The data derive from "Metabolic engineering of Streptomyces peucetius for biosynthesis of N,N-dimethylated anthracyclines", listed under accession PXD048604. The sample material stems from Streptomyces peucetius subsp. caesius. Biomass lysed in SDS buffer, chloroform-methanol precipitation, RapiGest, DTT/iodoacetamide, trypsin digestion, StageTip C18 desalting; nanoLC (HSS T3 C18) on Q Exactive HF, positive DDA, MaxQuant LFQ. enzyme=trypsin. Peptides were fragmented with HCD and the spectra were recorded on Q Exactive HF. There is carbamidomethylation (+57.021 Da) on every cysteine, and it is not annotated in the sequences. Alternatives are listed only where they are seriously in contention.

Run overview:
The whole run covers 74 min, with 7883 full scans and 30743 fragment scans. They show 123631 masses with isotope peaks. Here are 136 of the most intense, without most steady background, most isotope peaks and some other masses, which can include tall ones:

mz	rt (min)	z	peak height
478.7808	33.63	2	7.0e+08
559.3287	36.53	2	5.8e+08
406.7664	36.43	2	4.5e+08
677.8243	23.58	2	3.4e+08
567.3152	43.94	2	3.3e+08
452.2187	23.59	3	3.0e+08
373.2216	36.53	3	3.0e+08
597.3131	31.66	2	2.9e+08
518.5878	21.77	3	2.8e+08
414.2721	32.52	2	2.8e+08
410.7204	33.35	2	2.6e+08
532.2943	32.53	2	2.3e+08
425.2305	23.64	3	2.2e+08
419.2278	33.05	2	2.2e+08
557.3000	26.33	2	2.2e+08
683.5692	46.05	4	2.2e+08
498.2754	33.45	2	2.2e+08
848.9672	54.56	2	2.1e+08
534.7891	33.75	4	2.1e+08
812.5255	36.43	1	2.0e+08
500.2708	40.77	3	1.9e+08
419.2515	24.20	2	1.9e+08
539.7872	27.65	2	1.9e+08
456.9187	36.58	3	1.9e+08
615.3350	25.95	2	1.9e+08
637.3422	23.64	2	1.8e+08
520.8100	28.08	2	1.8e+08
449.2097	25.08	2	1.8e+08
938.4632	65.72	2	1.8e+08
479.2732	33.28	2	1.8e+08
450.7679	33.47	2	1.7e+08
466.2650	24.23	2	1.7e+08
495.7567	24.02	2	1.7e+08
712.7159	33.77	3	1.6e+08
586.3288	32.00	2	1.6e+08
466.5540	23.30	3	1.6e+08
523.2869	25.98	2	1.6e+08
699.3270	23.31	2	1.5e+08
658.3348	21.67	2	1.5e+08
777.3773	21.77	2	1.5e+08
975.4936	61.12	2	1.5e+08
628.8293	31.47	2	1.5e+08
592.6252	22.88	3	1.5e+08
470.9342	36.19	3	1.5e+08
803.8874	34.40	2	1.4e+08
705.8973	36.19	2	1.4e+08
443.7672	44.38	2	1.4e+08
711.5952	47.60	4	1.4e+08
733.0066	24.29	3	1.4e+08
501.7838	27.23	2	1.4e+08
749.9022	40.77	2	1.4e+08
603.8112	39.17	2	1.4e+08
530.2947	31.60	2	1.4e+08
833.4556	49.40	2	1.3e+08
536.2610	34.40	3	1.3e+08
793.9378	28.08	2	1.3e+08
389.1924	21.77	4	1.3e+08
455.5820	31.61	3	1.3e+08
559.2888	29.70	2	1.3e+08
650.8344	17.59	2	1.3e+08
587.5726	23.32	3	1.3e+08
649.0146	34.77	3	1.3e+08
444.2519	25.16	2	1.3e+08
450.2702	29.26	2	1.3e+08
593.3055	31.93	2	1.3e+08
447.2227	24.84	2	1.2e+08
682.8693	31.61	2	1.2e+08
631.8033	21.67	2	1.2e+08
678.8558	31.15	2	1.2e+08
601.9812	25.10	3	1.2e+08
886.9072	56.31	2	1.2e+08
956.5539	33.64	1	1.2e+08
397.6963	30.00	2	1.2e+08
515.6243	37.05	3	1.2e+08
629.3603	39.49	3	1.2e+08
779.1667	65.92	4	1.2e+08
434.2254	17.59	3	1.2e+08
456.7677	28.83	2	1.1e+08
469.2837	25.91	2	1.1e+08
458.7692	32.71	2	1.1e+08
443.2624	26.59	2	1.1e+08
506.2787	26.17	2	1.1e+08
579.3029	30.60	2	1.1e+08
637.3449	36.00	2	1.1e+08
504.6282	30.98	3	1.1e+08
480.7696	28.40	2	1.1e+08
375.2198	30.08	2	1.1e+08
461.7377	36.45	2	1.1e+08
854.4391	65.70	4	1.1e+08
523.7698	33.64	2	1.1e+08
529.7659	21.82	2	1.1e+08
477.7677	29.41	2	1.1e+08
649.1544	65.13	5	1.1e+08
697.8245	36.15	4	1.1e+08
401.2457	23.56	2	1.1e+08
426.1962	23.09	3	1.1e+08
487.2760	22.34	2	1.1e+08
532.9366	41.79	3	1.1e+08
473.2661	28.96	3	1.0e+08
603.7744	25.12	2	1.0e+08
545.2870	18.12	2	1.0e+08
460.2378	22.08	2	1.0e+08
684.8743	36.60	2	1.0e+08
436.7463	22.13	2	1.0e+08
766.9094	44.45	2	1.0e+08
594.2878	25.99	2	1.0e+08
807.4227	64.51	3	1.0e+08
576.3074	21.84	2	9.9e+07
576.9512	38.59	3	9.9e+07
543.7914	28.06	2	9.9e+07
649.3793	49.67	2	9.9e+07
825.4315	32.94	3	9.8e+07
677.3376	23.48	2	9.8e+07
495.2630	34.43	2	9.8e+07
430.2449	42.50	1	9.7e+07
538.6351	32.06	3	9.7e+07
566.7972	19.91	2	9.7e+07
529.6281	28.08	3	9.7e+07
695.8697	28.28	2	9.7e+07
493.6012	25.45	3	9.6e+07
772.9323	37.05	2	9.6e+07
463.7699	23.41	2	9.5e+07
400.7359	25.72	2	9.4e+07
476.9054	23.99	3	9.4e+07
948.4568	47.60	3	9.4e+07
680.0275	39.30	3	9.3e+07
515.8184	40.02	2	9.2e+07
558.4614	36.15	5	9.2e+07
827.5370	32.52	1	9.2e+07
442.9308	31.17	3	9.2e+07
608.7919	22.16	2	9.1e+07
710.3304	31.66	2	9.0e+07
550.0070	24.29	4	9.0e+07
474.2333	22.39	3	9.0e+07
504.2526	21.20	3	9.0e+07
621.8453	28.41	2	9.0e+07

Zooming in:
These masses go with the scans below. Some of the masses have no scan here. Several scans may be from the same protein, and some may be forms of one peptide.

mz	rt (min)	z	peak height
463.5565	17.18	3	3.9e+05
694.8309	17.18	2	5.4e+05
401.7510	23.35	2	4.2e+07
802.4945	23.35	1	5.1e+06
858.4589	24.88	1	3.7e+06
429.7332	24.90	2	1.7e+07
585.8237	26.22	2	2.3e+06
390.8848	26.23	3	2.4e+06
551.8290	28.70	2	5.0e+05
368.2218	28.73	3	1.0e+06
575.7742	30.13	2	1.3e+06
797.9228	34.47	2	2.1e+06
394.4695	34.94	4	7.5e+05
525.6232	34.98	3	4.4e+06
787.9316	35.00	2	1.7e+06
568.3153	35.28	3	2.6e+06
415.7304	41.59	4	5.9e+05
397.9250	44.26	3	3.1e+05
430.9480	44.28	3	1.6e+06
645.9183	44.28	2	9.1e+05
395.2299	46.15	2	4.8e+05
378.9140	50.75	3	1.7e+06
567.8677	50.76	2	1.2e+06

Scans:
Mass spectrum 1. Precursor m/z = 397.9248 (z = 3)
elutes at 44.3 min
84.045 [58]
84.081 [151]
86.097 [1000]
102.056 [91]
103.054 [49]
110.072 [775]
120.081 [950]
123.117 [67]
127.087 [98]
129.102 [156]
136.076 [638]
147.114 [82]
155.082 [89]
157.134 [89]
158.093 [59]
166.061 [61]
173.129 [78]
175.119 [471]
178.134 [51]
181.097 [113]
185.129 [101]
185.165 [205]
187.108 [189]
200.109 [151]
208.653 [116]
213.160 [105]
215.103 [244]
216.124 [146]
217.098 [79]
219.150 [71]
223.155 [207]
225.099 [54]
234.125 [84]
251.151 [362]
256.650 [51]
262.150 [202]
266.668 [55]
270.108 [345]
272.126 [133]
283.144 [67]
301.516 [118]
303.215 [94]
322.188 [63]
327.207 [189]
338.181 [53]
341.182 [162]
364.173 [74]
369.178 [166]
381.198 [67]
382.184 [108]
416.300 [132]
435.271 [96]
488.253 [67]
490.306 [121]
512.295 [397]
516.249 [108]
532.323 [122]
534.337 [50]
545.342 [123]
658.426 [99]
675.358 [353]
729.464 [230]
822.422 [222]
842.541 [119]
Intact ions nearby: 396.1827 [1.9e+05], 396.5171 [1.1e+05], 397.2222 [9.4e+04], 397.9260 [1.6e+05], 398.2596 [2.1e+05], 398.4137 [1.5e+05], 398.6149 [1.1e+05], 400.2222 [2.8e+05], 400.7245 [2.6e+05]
Marked peaks: y1 (175.119); y2 (303.215); y3 (416.300); y3(2+) (208.653); y4 (545.342); y5 (658.426); y6 (729.464); y7 (842.541); y8(2+) (490.306); y8(3+) (327.207); b2 (213.160); b5 (534.337); y1-NH3 (158.093); a2 (185.165); int(HLA) (322.188); int(LHLA) (435.271); immonium E-H2O (84.045); immonium K-NH3 (84.081); immonium L/I (86.097); immonium E (102.056); immonium H (110.072)
Best hit: VLHLALELKR
Conf.: 99%

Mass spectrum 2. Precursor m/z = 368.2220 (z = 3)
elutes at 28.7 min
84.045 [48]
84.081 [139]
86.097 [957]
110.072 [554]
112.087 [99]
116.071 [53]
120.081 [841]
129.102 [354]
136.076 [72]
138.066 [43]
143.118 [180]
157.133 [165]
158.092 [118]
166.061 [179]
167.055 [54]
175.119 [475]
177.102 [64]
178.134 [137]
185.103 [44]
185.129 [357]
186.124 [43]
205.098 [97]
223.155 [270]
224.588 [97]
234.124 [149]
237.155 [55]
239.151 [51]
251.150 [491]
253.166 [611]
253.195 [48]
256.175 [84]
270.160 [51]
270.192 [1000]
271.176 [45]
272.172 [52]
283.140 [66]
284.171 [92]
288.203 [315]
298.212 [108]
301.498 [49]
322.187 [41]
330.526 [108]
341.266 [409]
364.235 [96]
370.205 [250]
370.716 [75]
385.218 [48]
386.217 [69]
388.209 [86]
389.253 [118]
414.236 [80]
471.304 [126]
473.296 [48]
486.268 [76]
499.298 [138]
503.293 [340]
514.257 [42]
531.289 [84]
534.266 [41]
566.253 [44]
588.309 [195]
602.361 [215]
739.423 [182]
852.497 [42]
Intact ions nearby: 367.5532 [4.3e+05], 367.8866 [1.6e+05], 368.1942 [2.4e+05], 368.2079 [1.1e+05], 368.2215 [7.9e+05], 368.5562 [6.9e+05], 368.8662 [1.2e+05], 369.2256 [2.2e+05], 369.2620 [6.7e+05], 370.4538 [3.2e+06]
Marked peaks: y1 (175.119); y2 (288.203); y3 (389.253); y4 (503.293); y5 (602.361); y6 (739.423); y7 (852.497); y8(3+) (330.526); b2 (251.150); b3 (364.235); y1-NH3 (158.092); y2-H2O (270.192); y2-NH3 (271.176); y3-H2O(2+) (186.124); y4-NH3 (486.268); a2 (223.155); int(HLH) (388.209); immonium L/I (86.097); immonium H (110.072); immonium R-NH3 (112.087)
Best hit: LHLHVNTLR
Conf.: 99%

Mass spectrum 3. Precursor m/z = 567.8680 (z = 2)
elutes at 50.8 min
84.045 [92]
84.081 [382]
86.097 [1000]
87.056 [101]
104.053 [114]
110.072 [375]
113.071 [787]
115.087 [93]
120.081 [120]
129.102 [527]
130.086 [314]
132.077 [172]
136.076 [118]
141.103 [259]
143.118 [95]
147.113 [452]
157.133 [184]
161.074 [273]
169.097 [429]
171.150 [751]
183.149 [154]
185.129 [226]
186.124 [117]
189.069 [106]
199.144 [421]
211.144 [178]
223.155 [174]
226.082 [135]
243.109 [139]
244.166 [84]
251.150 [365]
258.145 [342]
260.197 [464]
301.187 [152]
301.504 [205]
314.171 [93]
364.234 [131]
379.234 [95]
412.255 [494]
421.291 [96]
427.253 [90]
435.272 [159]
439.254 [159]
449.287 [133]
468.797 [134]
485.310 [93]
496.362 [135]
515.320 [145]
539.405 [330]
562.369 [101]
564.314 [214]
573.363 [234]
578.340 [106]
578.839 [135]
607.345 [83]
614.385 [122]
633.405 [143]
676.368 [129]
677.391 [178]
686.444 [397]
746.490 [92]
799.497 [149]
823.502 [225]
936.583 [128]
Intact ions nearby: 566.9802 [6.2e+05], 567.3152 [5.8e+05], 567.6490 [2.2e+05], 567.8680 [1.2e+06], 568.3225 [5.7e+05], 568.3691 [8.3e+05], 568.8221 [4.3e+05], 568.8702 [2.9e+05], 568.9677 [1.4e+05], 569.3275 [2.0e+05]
Marked peaks: y1 (147.113); y2 (260.197); y5 (573.363); y6 (686.444); y7 (823.502); y7(2+) (412.255); y8 (936.583); y8(2+) (468.797); b2 (199.144); b4 (449.287); b5 (562.369); b6 (633.405); b7 (746.490); y1-H2O (129.102); y1-NH3 (130.086); a2 (171.150); a4 (421.291); int(LA-CO) (157.133); int(LA) (185.129); int(LH-CO) (223.155); int(LH) (251.150); int(ALE) (314.171); int(LHL) (364.234); int(LALE) (427.253); int(LHLA) (435.272); immonium E-H2O (84.045); immonium K-NH3 (84.081); immonium L/I (86.097); immonium H (110.072)
Best hit: VVLHLALELK
Conf.: 99%

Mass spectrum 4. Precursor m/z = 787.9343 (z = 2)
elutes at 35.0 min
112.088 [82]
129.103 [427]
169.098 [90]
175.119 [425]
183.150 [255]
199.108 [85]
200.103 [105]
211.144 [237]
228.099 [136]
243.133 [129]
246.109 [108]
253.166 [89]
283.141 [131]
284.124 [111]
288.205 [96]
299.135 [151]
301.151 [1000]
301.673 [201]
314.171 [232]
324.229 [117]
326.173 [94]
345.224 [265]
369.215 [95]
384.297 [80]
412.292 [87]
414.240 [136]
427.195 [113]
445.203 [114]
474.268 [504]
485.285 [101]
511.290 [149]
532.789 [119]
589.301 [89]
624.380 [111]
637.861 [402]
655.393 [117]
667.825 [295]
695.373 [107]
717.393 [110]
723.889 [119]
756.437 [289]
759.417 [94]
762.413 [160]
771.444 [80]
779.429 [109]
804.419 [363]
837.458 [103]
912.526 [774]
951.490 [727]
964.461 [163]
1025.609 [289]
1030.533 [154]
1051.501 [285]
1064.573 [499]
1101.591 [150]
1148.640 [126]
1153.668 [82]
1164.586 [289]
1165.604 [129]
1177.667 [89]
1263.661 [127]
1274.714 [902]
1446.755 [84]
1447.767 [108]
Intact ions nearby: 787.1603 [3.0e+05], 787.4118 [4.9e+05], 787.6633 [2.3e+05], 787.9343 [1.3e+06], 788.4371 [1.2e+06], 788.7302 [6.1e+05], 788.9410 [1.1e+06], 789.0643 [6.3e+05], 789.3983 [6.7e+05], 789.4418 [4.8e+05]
Marked peaks: y1 (175.119); y2 (288.205); y3 (345.224); y4 (474.268); y5 (589.301); y6 (717.393); y7 (804.419); y8 (951.490); y9 (1064.573); y9(2+) (532.789); y10 (1177.667); y11 (1274.714); y11(2+) (637.861); y12(2+) (695.373); y13 (1446.755); y13(2+) (723.889); b3 (301.151); b5 (511.290); b6 (624.380); b7 (771.444); b10 (1101.591); b2-NH3 (169.098); b3-H2O (283.141); b3-NH3 (284.124); precursor-NH3(2+) (779.429); int(PI-CO) (183.150); int(PI) (211.144); int(PIL) (324.229); int(DPI) (326.173); immonium R-NH3 (112.088); y13 iso1 (1447.767)
Best hit: KGDPILFSKDEGIR
Conf.: 99%

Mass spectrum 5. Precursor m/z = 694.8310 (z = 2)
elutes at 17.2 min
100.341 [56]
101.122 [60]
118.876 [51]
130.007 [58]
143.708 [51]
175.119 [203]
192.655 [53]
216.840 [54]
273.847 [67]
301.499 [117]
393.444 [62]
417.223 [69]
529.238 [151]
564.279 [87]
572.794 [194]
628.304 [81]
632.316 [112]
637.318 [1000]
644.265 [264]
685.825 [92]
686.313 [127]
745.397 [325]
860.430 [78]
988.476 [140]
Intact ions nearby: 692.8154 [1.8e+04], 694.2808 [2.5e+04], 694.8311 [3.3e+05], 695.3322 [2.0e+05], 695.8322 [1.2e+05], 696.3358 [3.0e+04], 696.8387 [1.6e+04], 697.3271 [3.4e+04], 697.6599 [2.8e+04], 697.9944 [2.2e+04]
Marked peaks: y1 (175.119); y4 (417.223); y6 (632.316); y7 (745.397); y8 (860.430); y10 (988.476); y11(2+) (572.794); y12(2+) (637.318); b5 (529.238); b6 (644.265); y11-NH3(2+) (564.279); y12-H2O(2+) (628.304); precursor-H2O(2+) (685.825); precursor-NH3(2+) (686.313)
Best hit: DERGADLSQGGQR
Conf.: 99%

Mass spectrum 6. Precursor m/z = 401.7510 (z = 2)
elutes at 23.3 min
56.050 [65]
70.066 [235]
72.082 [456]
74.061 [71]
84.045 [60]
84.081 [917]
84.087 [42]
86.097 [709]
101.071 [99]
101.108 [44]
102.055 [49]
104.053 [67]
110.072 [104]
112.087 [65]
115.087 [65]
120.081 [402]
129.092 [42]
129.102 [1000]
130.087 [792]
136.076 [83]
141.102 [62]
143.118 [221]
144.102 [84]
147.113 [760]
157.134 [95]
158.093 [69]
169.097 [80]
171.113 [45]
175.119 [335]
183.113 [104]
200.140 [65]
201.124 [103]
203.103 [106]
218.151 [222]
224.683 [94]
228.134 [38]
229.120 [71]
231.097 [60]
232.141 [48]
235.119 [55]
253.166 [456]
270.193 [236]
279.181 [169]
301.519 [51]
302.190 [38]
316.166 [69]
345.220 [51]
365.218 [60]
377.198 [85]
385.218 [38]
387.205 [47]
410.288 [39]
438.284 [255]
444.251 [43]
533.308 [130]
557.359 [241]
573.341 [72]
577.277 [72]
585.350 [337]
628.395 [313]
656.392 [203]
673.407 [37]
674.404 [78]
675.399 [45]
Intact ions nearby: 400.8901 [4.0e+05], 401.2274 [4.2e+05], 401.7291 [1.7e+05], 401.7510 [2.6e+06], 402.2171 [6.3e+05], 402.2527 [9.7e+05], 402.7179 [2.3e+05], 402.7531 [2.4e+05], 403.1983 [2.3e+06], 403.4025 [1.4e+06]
Marked peaks: y1 (147.113); y2 (218.151); y3 (365.218); y5 (533.308); b2 (270.193); b4 (438.284); b5 (585.350); b6 (656.392); y1-H2O (129.102); y1-NH3 (130.087); y2-H2O (200.140); y2-NH3 (201.124); b2-NH3 (253.166); a4 (410.288); a5 (557.359); a6 (628.395); int(PA-CO) (141.102); int(PA) (169.097); int(PAF) (316.166); int(PAFA) (387.205); immonium P (70.066); immonium K-NH3 (84.081); immonium L/I (86.097); immonium K (101.108); immonium R-NH3 (112.087); immonium F (120.081)
Best hit: LRPAFAK
Conf.: 95%

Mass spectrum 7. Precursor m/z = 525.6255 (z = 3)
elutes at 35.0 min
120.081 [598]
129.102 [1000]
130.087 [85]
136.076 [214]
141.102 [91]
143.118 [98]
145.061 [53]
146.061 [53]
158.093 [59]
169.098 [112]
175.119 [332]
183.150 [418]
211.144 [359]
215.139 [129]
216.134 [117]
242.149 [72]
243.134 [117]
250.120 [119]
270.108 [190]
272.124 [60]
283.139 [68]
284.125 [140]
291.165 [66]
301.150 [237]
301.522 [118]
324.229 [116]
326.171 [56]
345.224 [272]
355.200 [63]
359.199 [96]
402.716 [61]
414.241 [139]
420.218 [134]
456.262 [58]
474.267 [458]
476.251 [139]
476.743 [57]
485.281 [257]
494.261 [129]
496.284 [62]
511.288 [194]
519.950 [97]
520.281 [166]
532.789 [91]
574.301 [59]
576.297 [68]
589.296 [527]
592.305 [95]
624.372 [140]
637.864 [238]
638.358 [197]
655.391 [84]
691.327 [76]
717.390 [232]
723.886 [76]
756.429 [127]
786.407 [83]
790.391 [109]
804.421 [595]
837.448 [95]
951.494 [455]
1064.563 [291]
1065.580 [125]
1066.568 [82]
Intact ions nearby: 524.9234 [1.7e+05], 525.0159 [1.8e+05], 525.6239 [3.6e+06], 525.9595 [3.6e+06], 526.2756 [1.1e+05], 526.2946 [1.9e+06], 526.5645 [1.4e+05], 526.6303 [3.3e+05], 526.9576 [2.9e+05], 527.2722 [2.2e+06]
Same neutral mass as scan 4, in a different charge state and at about the same time. The peaks in common include that scan's y5, y6, y7, y8, y9, y9(2+), y11(2+) and y13(2+).
Marked peaks: y1 (175.119); y3 (345.224); y4 (474.267); y5 (589.296); y6 (717.390); y6(2+) (359.199); y7 (804.421); y7(2+) (402.716); y8 (951.494); y8(2+) (476.251); y9 (1064.563); y9(2+) (532.789); y11(2+) (637.864); y13(2+) (723.886); b3 (301.150); b5 (511.288); b6 (624.372); y1-NH3 (158.093); y4-H2O (456.262); y7-H2O (786.407); b2-NH3 (169.098); b3-H2O (283.139); b3-NH3 (284.125); b5-NH3 (494.261); b9-NH3(2+) (485.281); precursor-NH3(3+) (519.950); int(PI-CO) (183.150); int(PI) (211.144); int(SK) (216.134); int(GDP) (270.108); int(PIL) (324.229); int(DPI) (326.171); immonium F (120.081); precursor-NH3(3+) iso1 (520.281)
Best hit: KGDPILFSKDEGIR
Conf.: 99%

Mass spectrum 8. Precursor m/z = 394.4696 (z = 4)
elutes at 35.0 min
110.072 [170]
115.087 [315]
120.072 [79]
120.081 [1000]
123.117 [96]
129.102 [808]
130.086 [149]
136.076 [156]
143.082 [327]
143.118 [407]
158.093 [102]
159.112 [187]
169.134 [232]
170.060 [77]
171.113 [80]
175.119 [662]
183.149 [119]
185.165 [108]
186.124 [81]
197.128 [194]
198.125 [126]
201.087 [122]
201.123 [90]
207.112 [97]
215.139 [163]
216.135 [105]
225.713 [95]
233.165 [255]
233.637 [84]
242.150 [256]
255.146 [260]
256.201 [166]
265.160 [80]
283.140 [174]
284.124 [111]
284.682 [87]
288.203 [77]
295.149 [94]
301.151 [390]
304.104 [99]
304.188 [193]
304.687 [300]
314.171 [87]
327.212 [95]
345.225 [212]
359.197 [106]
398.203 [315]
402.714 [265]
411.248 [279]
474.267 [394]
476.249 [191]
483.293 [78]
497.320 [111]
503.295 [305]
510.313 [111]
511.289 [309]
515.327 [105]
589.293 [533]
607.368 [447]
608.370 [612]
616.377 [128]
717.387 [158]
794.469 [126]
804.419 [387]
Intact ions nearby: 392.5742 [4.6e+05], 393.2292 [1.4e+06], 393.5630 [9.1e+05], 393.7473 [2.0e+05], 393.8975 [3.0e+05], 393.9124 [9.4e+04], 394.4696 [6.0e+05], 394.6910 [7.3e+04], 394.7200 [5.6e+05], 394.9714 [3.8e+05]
The same neutral mass as scan 4, in a different charge state and at about the same time. Recurring here: scan 4's b5, y1, y2, y3, y4, y5, y6 and y7.
Marked peaks: y1 (175.119); y2 (288.203); y3 (345.225); y4 (474.267); y5 (589.293); y5(2+) (295.149); y6 (717.387); y6(2+) (359.197); y7 (804.419); y7(2+) (402.714); y8(2+) (476.249); b2 (186.124); b3 (301.151); b4 (398.203); b5 (511.289); y1-NH3 (158.093); y3-H2O (327.212); b3-H2O (283.140); b3-NH3 (284.124); a5 (483.293); immonium F (120.081)
Best hit: KGDPILFSKDEGIR
Conf.: 99%

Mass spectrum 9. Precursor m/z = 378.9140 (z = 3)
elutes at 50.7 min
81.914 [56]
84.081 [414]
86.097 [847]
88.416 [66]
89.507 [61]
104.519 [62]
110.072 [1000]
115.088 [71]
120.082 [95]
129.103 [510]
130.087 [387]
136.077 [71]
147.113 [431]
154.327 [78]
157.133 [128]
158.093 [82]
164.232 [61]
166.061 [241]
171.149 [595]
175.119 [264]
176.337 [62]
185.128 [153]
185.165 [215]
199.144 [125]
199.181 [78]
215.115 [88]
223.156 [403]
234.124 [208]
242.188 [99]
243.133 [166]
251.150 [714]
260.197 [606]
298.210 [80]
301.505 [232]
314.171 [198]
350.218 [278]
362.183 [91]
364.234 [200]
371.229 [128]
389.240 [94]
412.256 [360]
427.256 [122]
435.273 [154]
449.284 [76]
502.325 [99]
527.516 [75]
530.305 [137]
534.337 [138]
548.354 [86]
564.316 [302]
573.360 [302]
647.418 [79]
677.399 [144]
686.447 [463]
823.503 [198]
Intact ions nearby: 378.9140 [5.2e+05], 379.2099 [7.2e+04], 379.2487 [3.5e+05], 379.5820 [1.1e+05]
The same neutral mass as scan 3, in a different charge state and at about the same time. Recurring here: scan 3's b2, b4, y1, y2, y5, y6, y7 and y7(2+).
Marked peaks: y1 (147.113); y2 (260.197); y3 (389.240); y4 (502.325); y5 (573.360); y6 (686.447); y7 (823.503); y7(2+) (412.256); b2 (199.144); b4 (449.284); y1-H2O (129.103); y1-NH3 (130.087); y2-H2O (242.188); y3-H2O (371.229); a2 (171.149); int(LA-CO) (157.133); int(LA) (185.128); int(LH-CO) (223.156); int(LE) (243.133); int(LH) (251.150); int(LAL) (298.210); int(ALE) (314.171); int(VLH) (350.218); int(LHL) (364.234); int(LALE) (427.256); int(LHLA) (435.273); immonium K-NH3 (84.081); immonium L/I (86.097); immonium H (110.072)
Best hit: VVLHLALELK
Conf.: 99%

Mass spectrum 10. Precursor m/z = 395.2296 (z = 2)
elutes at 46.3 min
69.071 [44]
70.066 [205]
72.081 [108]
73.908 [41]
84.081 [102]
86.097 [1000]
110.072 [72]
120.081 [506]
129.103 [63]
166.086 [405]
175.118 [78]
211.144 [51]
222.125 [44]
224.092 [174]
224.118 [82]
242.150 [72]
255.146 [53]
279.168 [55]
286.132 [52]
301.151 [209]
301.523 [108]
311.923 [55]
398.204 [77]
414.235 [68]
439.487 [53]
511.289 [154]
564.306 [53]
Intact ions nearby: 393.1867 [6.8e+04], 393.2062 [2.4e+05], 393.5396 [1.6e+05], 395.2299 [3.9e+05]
Against scan 8, this peptide measures about 785.40 Da lighter. Shared peaks include that scan's b3, b4 and b5.
Marked peaks: y1 (166.086); y2 (279.168); b3 (301.151); b4 (398.204); b5 (511.289); int(PI) (211.144); immonium P (70.066); immonium K-NH3 (84.081); immonium L/I (86.097); immonium F (120.081)
Best hit: KGDPILF
Conf.: 95%

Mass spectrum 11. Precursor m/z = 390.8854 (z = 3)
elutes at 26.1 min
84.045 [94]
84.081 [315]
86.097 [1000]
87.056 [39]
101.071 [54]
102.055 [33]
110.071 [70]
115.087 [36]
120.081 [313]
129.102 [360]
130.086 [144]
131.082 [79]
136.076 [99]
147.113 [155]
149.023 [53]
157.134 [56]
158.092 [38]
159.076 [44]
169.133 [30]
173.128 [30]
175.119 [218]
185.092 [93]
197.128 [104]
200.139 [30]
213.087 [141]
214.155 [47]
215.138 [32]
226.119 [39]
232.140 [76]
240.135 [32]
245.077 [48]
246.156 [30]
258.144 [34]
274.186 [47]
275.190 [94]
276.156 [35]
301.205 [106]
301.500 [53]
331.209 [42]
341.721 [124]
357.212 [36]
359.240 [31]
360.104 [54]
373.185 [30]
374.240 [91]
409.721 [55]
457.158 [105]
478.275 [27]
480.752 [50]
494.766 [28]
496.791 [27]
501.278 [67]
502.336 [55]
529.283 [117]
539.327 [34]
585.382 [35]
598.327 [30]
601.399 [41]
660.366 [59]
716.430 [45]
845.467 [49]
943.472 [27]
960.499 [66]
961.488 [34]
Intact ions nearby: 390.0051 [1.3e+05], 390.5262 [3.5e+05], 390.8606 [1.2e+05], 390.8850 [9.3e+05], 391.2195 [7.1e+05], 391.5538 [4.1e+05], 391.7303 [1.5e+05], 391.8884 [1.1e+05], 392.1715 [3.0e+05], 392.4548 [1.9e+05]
Marked peaks: y1 (147.113); y3 (374.240); y4 (502.336); y5 (601.399); y5(2+) (301.205); y6 (716.430); y7 (845.467); y8 (960.499); y8(2+) (480.752); y9(2+) (529.283); y1-H2O (129.102); y1-NH3 (130.086); y3-NH3 (357.212); y8-NH3 (943.472); int(DED) (360.104); int(PDED) (457.158); immonium E-H2O (84.045); immonium K-NH3 (84.081); immonium L/I (86.097); immonium N (87.056); immonium E (102.055)
Best hit: IPDEDVKNLK
Conf.: 99%

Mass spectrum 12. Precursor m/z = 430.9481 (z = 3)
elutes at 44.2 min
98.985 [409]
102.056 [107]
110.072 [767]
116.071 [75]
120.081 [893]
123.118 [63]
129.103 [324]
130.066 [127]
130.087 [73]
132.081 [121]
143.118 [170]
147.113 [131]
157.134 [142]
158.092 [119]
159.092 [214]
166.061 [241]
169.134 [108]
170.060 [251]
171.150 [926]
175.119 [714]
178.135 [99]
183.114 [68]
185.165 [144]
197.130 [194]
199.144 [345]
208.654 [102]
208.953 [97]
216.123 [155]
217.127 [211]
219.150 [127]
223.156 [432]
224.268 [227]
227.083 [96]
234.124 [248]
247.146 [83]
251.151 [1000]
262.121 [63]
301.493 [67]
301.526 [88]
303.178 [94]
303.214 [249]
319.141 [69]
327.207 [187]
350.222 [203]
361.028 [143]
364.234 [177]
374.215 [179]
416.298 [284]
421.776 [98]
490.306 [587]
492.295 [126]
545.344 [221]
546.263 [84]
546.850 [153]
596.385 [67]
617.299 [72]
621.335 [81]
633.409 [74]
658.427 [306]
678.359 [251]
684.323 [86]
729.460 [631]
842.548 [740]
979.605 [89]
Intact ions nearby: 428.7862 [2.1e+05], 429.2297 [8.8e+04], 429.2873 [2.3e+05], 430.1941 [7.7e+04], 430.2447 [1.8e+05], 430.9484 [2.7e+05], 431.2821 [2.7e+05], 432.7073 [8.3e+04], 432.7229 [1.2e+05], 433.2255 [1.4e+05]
Relative to scan 1, this peptide measures about 99.07 Da heavier. The two peak together, so the shorter may have broken off the longer in the ion source. The peaks in common include scan 1's y3, y3(2+), y4, y5, y6, y7, y8(2+) and y8(3+). Shifted by that mass: scan 1's b5 to 633.409 (b6 here).
Marked peaks: y1 (175.119); y2 (303.214); y3 (416.298); y3(2+) (208.654); y4 (545.344); y5 (658.427); y6 (729.460); y7 (842.548); y7(2+) (421.776); y8 (979.605); y8(2+) (490.306); y8(3+) (327.207); y9(2+) (546.850); y10(2+) (596.385); b2 (199.144); b6 (633.409); y1-NH3 (158.092); a2 (171.150); int(LH-CO) (223.156); int(LH) (251.151); int(VLH) (350.222); int(LHL) (364.234); immonium E (102.056); immonium H (110.072)
Best hit: VVLHLALELKR
Conf.: 99%

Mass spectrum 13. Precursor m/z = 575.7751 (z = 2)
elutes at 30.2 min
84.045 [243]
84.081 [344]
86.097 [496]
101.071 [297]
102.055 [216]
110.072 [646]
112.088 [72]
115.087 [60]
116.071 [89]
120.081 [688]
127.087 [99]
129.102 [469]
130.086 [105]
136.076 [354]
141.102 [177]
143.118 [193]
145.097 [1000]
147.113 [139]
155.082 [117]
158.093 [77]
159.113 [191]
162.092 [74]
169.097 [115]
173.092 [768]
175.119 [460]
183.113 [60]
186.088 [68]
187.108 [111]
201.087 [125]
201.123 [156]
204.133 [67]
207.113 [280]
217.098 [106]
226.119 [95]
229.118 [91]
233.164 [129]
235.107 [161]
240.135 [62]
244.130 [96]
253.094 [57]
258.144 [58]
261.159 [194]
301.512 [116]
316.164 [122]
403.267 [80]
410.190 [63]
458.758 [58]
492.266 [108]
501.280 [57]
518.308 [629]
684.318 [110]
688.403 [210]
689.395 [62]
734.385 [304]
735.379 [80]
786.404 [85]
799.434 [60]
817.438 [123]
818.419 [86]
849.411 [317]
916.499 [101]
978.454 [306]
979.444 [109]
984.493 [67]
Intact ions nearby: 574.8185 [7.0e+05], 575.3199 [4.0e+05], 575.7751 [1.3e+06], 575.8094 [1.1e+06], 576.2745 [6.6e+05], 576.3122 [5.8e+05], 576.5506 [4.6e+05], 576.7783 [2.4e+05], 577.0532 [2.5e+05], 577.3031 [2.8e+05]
Marked peaks: y1 (175.119); y4 (518.308); y6 (734.385); y7 (849.411); y8 (978.454); b2 (173.092); y1-NH3 (158.093); y4-NH3 (501.280); b2-H2O (155.082); a2 (145.097); immonium E-H2O (84.045); immonium E (102.055); immonium R-NH3 (112.088); immonium F (120.081)
Best hit: TAEDSEPFVR
Conf.: 99%

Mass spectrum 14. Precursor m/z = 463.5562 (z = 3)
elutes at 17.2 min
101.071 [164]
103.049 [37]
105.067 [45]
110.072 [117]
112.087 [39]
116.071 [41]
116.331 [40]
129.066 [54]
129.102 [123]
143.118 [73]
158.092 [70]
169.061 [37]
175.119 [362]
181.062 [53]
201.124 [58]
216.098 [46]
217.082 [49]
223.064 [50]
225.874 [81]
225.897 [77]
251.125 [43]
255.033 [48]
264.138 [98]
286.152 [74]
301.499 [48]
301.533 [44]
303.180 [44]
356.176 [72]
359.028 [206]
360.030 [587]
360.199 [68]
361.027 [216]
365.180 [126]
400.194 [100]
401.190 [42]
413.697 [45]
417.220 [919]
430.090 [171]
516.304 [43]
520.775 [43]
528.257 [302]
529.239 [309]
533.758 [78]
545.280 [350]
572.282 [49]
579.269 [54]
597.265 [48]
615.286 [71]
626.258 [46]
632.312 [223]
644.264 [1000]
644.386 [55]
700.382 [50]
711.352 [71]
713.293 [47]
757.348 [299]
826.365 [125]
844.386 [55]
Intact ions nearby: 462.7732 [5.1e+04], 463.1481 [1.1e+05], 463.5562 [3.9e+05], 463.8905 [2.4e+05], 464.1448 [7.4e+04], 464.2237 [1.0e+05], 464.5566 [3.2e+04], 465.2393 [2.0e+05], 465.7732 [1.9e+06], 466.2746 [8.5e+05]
The same neutral mass as scan 5, at another charge and at about the same time. The peaks in common include scan 5's b5, b6, y1, y4 and y6.
Marked peaks: y1 (175.119); y2 (303.180); y3 (360.199); y4 (417.220); y5 (545.280); y6 (632.312); b5 (529.239); b6 (644.264); b7 (757.348); b8 (844.386); y1-NH3 (158.092); y2-NH3 (286.152); y4-NH3 (400.194); y5-NH3 (528.257); y6-NH3 (615.286); b6-H2O (626.258); b8-H2O (826.365); a2 (217.082); int(GA) (129.066); int(LS) (201.124); int(SQ) (216.098); immonium Q (101.071); immonium R-NH3 (112.087)
Best hit: DERGADLSQGGQR
Conf.: 99%

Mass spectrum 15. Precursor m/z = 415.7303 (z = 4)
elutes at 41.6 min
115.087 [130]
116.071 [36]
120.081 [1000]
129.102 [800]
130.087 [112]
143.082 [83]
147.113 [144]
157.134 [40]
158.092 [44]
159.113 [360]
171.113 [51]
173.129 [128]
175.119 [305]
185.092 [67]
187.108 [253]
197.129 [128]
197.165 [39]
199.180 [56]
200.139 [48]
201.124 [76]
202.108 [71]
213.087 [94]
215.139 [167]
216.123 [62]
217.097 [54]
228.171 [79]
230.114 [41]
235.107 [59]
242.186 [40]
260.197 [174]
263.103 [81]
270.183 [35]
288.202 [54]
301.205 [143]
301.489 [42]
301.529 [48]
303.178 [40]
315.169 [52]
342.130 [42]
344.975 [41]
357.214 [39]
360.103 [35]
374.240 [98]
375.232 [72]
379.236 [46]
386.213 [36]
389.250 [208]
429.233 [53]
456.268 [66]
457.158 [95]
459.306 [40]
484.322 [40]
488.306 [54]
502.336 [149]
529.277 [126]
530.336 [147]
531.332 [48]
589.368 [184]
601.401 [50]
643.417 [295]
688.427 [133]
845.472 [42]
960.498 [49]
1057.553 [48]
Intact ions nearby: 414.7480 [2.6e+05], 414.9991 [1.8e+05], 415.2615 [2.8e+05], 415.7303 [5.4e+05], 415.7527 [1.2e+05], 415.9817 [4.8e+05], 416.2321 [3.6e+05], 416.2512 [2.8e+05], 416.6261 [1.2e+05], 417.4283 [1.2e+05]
Relative to scan 11, the neutral mass is about 489.26 Da heavier. The peaks in common include scan 11's y1, y3, y4, y5, y5(2+), y7, y8 and y9(2+).
Marked peaks: y1 (147.113); y2 (260.197); y3 (374.240); y4 (502.336); y5 (601.401); y5(2+) (301.205); y7 (845.472); y8 (960.498); y9 (1057.553); y9(2+) (529.277); b2 (263.103); y1-H2O (129.102); y1-NH3 (130.087); y2-H2O (242.186); y3-NH3 (357.214); y4-H2O (484.322); a2 (235.107); int(PDE) (342.130); int(DED) (360.103); int(PDED) (457.158); immonium F (120.081)
Best hit: FDVKIPDEDVKNLK
Conf.: 99%

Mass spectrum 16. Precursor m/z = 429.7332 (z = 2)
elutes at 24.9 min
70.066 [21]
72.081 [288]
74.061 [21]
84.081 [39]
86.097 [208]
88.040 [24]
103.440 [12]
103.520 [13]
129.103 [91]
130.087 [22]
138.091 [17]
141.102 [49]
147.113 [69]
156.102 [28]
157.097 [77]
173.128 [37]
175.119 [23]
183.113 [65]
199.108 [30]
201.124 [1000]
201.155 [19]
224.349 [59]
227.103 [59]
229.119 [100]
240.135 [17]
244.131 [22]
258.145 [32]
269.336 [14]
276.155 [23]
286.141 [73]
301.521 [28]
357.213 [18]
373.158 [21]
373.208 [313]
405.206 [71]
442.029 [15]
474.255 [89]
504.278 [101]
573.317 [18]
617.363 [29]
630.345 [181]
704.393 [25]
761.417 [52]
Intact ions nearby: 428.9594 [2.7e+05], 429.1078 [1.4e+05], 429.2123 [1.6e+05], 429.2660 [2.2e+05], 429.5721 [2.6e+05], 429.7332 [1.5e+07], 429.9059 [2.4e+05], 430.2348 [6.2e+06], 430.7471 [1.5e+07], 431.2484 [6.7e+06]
Marked peaks: y1 (147.113); y2 (276.155); y3 (373.208); y4 (474.255); y6 (630.345); b2 (229.119); b3 (286.141); y1-H2O (129.103); y1-NH3 (130.087); a1 (88.040); a2 (201.124); a3 (258.145); int(GV) (157.097); int(TP) (199.108); int(PE) (227.103); immonium P (70.066); immonium V (72.081); immonium T (74.061); immonium K-NH3 (84.081); immonium L/I (86.097)
Best hit: DLGVTPEK
Conf.: 99%

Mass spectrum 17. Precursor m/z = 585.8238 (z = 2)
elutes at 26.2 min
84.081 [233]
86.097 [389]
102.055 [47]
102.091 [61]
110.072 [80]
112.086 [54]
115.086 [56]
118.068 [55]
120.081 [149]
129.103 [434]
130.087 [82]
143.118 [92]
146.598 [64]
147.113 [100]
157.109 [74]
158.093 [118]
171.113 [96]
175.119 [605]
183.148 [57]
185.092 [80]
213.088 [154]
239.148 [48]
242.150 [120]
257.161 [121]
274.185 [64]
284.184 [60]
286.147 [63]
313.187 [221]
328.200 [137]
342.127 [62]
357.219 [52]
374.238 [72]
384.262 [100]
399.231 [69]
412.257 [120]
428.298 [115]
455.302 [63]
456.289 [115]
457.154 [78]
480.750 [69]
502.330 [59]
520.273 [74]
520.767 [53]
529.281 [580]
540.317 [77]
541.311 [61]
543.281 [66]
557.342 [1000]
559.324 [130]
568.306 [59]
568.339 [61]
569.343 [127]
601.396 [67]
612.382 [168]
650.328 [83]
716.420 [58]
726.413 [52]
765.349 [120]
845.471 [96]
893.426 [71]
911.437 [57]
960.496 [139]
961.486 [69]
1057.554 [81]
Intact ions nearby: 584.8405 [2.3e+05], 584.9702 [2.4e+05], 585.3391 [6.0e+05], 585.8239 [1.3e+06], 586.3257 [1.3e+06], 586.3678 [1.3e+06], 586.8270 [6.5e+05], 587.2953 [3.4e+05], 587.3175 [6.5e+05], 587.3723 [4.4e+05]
The same neutral mass as scan 11, in a different charge state and at about the same time. The peaks in common include that scan's y3, y4, y5, y6, y7, y8, y8(2+) and y9(2+).
Marked peaks: y1 (147.113); y3 (374.238); y4 (502.330); y5 (601.396); y6 (716.420); y7 (845.471); y8 (960.496); y8(2+) (480.750); y9 (1057.554); y9(2+) (529.281); b8 (911.437); y1-H2O (129.103); y1-NH3 (130.087); y3-NH3 (357.219); y9-H2O(2+) (520.273); y9-NH3(2+) (520.767); b8-H2O (893.426); a2 (183.148); int(PDE) (342.127); int(PDED) (457.154); immonium K-NH3 (84.081); immonium L/I (86.097); immonium E (102.055)
Best hit: IPDEDVKNLK
Conf.: 99%

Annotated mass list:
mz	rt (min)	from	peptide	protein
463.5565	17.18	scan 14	DERGADLSQGGQR	-
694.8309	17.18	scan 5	DERGADLSQGGQR	-
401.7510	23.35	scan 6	LRPAFAK	Probable acetyl-CoA acetyltransferase (A0ABY6IBR1)
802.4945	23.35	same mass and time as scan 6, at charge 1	LRPAFAK	Probable acetyl-CoA acetyltransferase (A0ABY6IBR1)
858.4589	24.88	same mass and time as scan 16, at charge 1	DLGVTPEK	Probable acetyl-CoA acetyltransferase (A0ABY6IBR1)
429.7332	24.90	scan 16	DLGVTPEK	Probable acetyl-CoA acetyltransferase (A0ABY6IBR1)
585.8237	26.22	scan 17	IPDEDVKNLK	acpP
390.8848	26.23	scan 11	IPDEDVKNLK	acpP
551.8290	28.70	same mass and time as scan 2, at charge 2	LHLHVNTLR	PucR family transcriptional regulator ligand-binding domain-containing protein (A0ABY6II75)
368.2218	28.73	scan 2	LHLHVNTLR	PucR family transcriptional regulator ligand-binding domain-containing protein (A0ABY6II75)
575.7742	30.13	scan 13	TAEDSEPFVR	PucR family transcriptional regulator ligand-binding domain-containing protein (A0ABY6II75)
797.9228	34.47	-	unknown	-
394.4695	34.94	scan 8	KGDPILFSKDEGIR	Probable acetyl-CoA acetyltransferase (A0ABY6IBR1)
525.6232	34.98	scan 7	KGDPILFSKDEGIR	Probable acetyl-CoA acetyltransferase (A0ABY6IBR1)
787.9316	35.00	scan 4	KGDPILFSKDEGIR	Probable acetyl-CoA acetyltransferase (A0ABY6IBR1)
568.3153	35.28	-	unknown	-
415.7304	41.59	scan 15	FDVKIPDEDVKNLK	acpP
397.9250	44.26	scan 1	VLHLALELKR	Probable acetyl-CoA acetyltransferase (A0ABY6IBR1)
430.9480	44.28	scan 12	VVLHLALELKR	Probable acetyl-CoA acetyltransferase (A0ABY6IBR1)
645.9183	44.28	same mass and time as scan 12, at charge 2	VVLHLALELKR	Probable acetyl-CoA acetyltransferase (A0ABY6IBR1)
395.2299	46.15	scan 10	KGDPILF	Probable acetyl-CoA acetyltransferase (A0ABY6IBR1)
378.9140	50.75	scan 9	VVLHLALELK	Probable acetyl-CoA acetyltransferase (A0ABY6IBR1)
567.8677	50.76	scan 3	VVLHLALELK	Probable acetyl-CoA acetyltransferase (A0ABY6IBR1)

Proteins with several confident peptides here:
- Scans 1, 3, 4, 6, 7, 8, 9, 10, 12 and 16: 7 peptides of Probable acetyl-CoA acetyltransferase (OGH68_25190, A0ABY6IBR1). These scans cover residues 213-226, 237-243, 335-342 and 363-373 of its 400 residues.
- Scans 2 and 13: 2 peptides of PucR family transcriptional regulator ligand-binding domain-containing protein (OGH68_29870, A0ABY6II75). These scans cover residues 57-66 and 524-532 of its 562 residues.
- Scans 11, 15 and 17: 2 peptides of Acyl carrier protein (acpP, A0ABY6I4N9). These scans cover residues 55-68 of its 82 residues.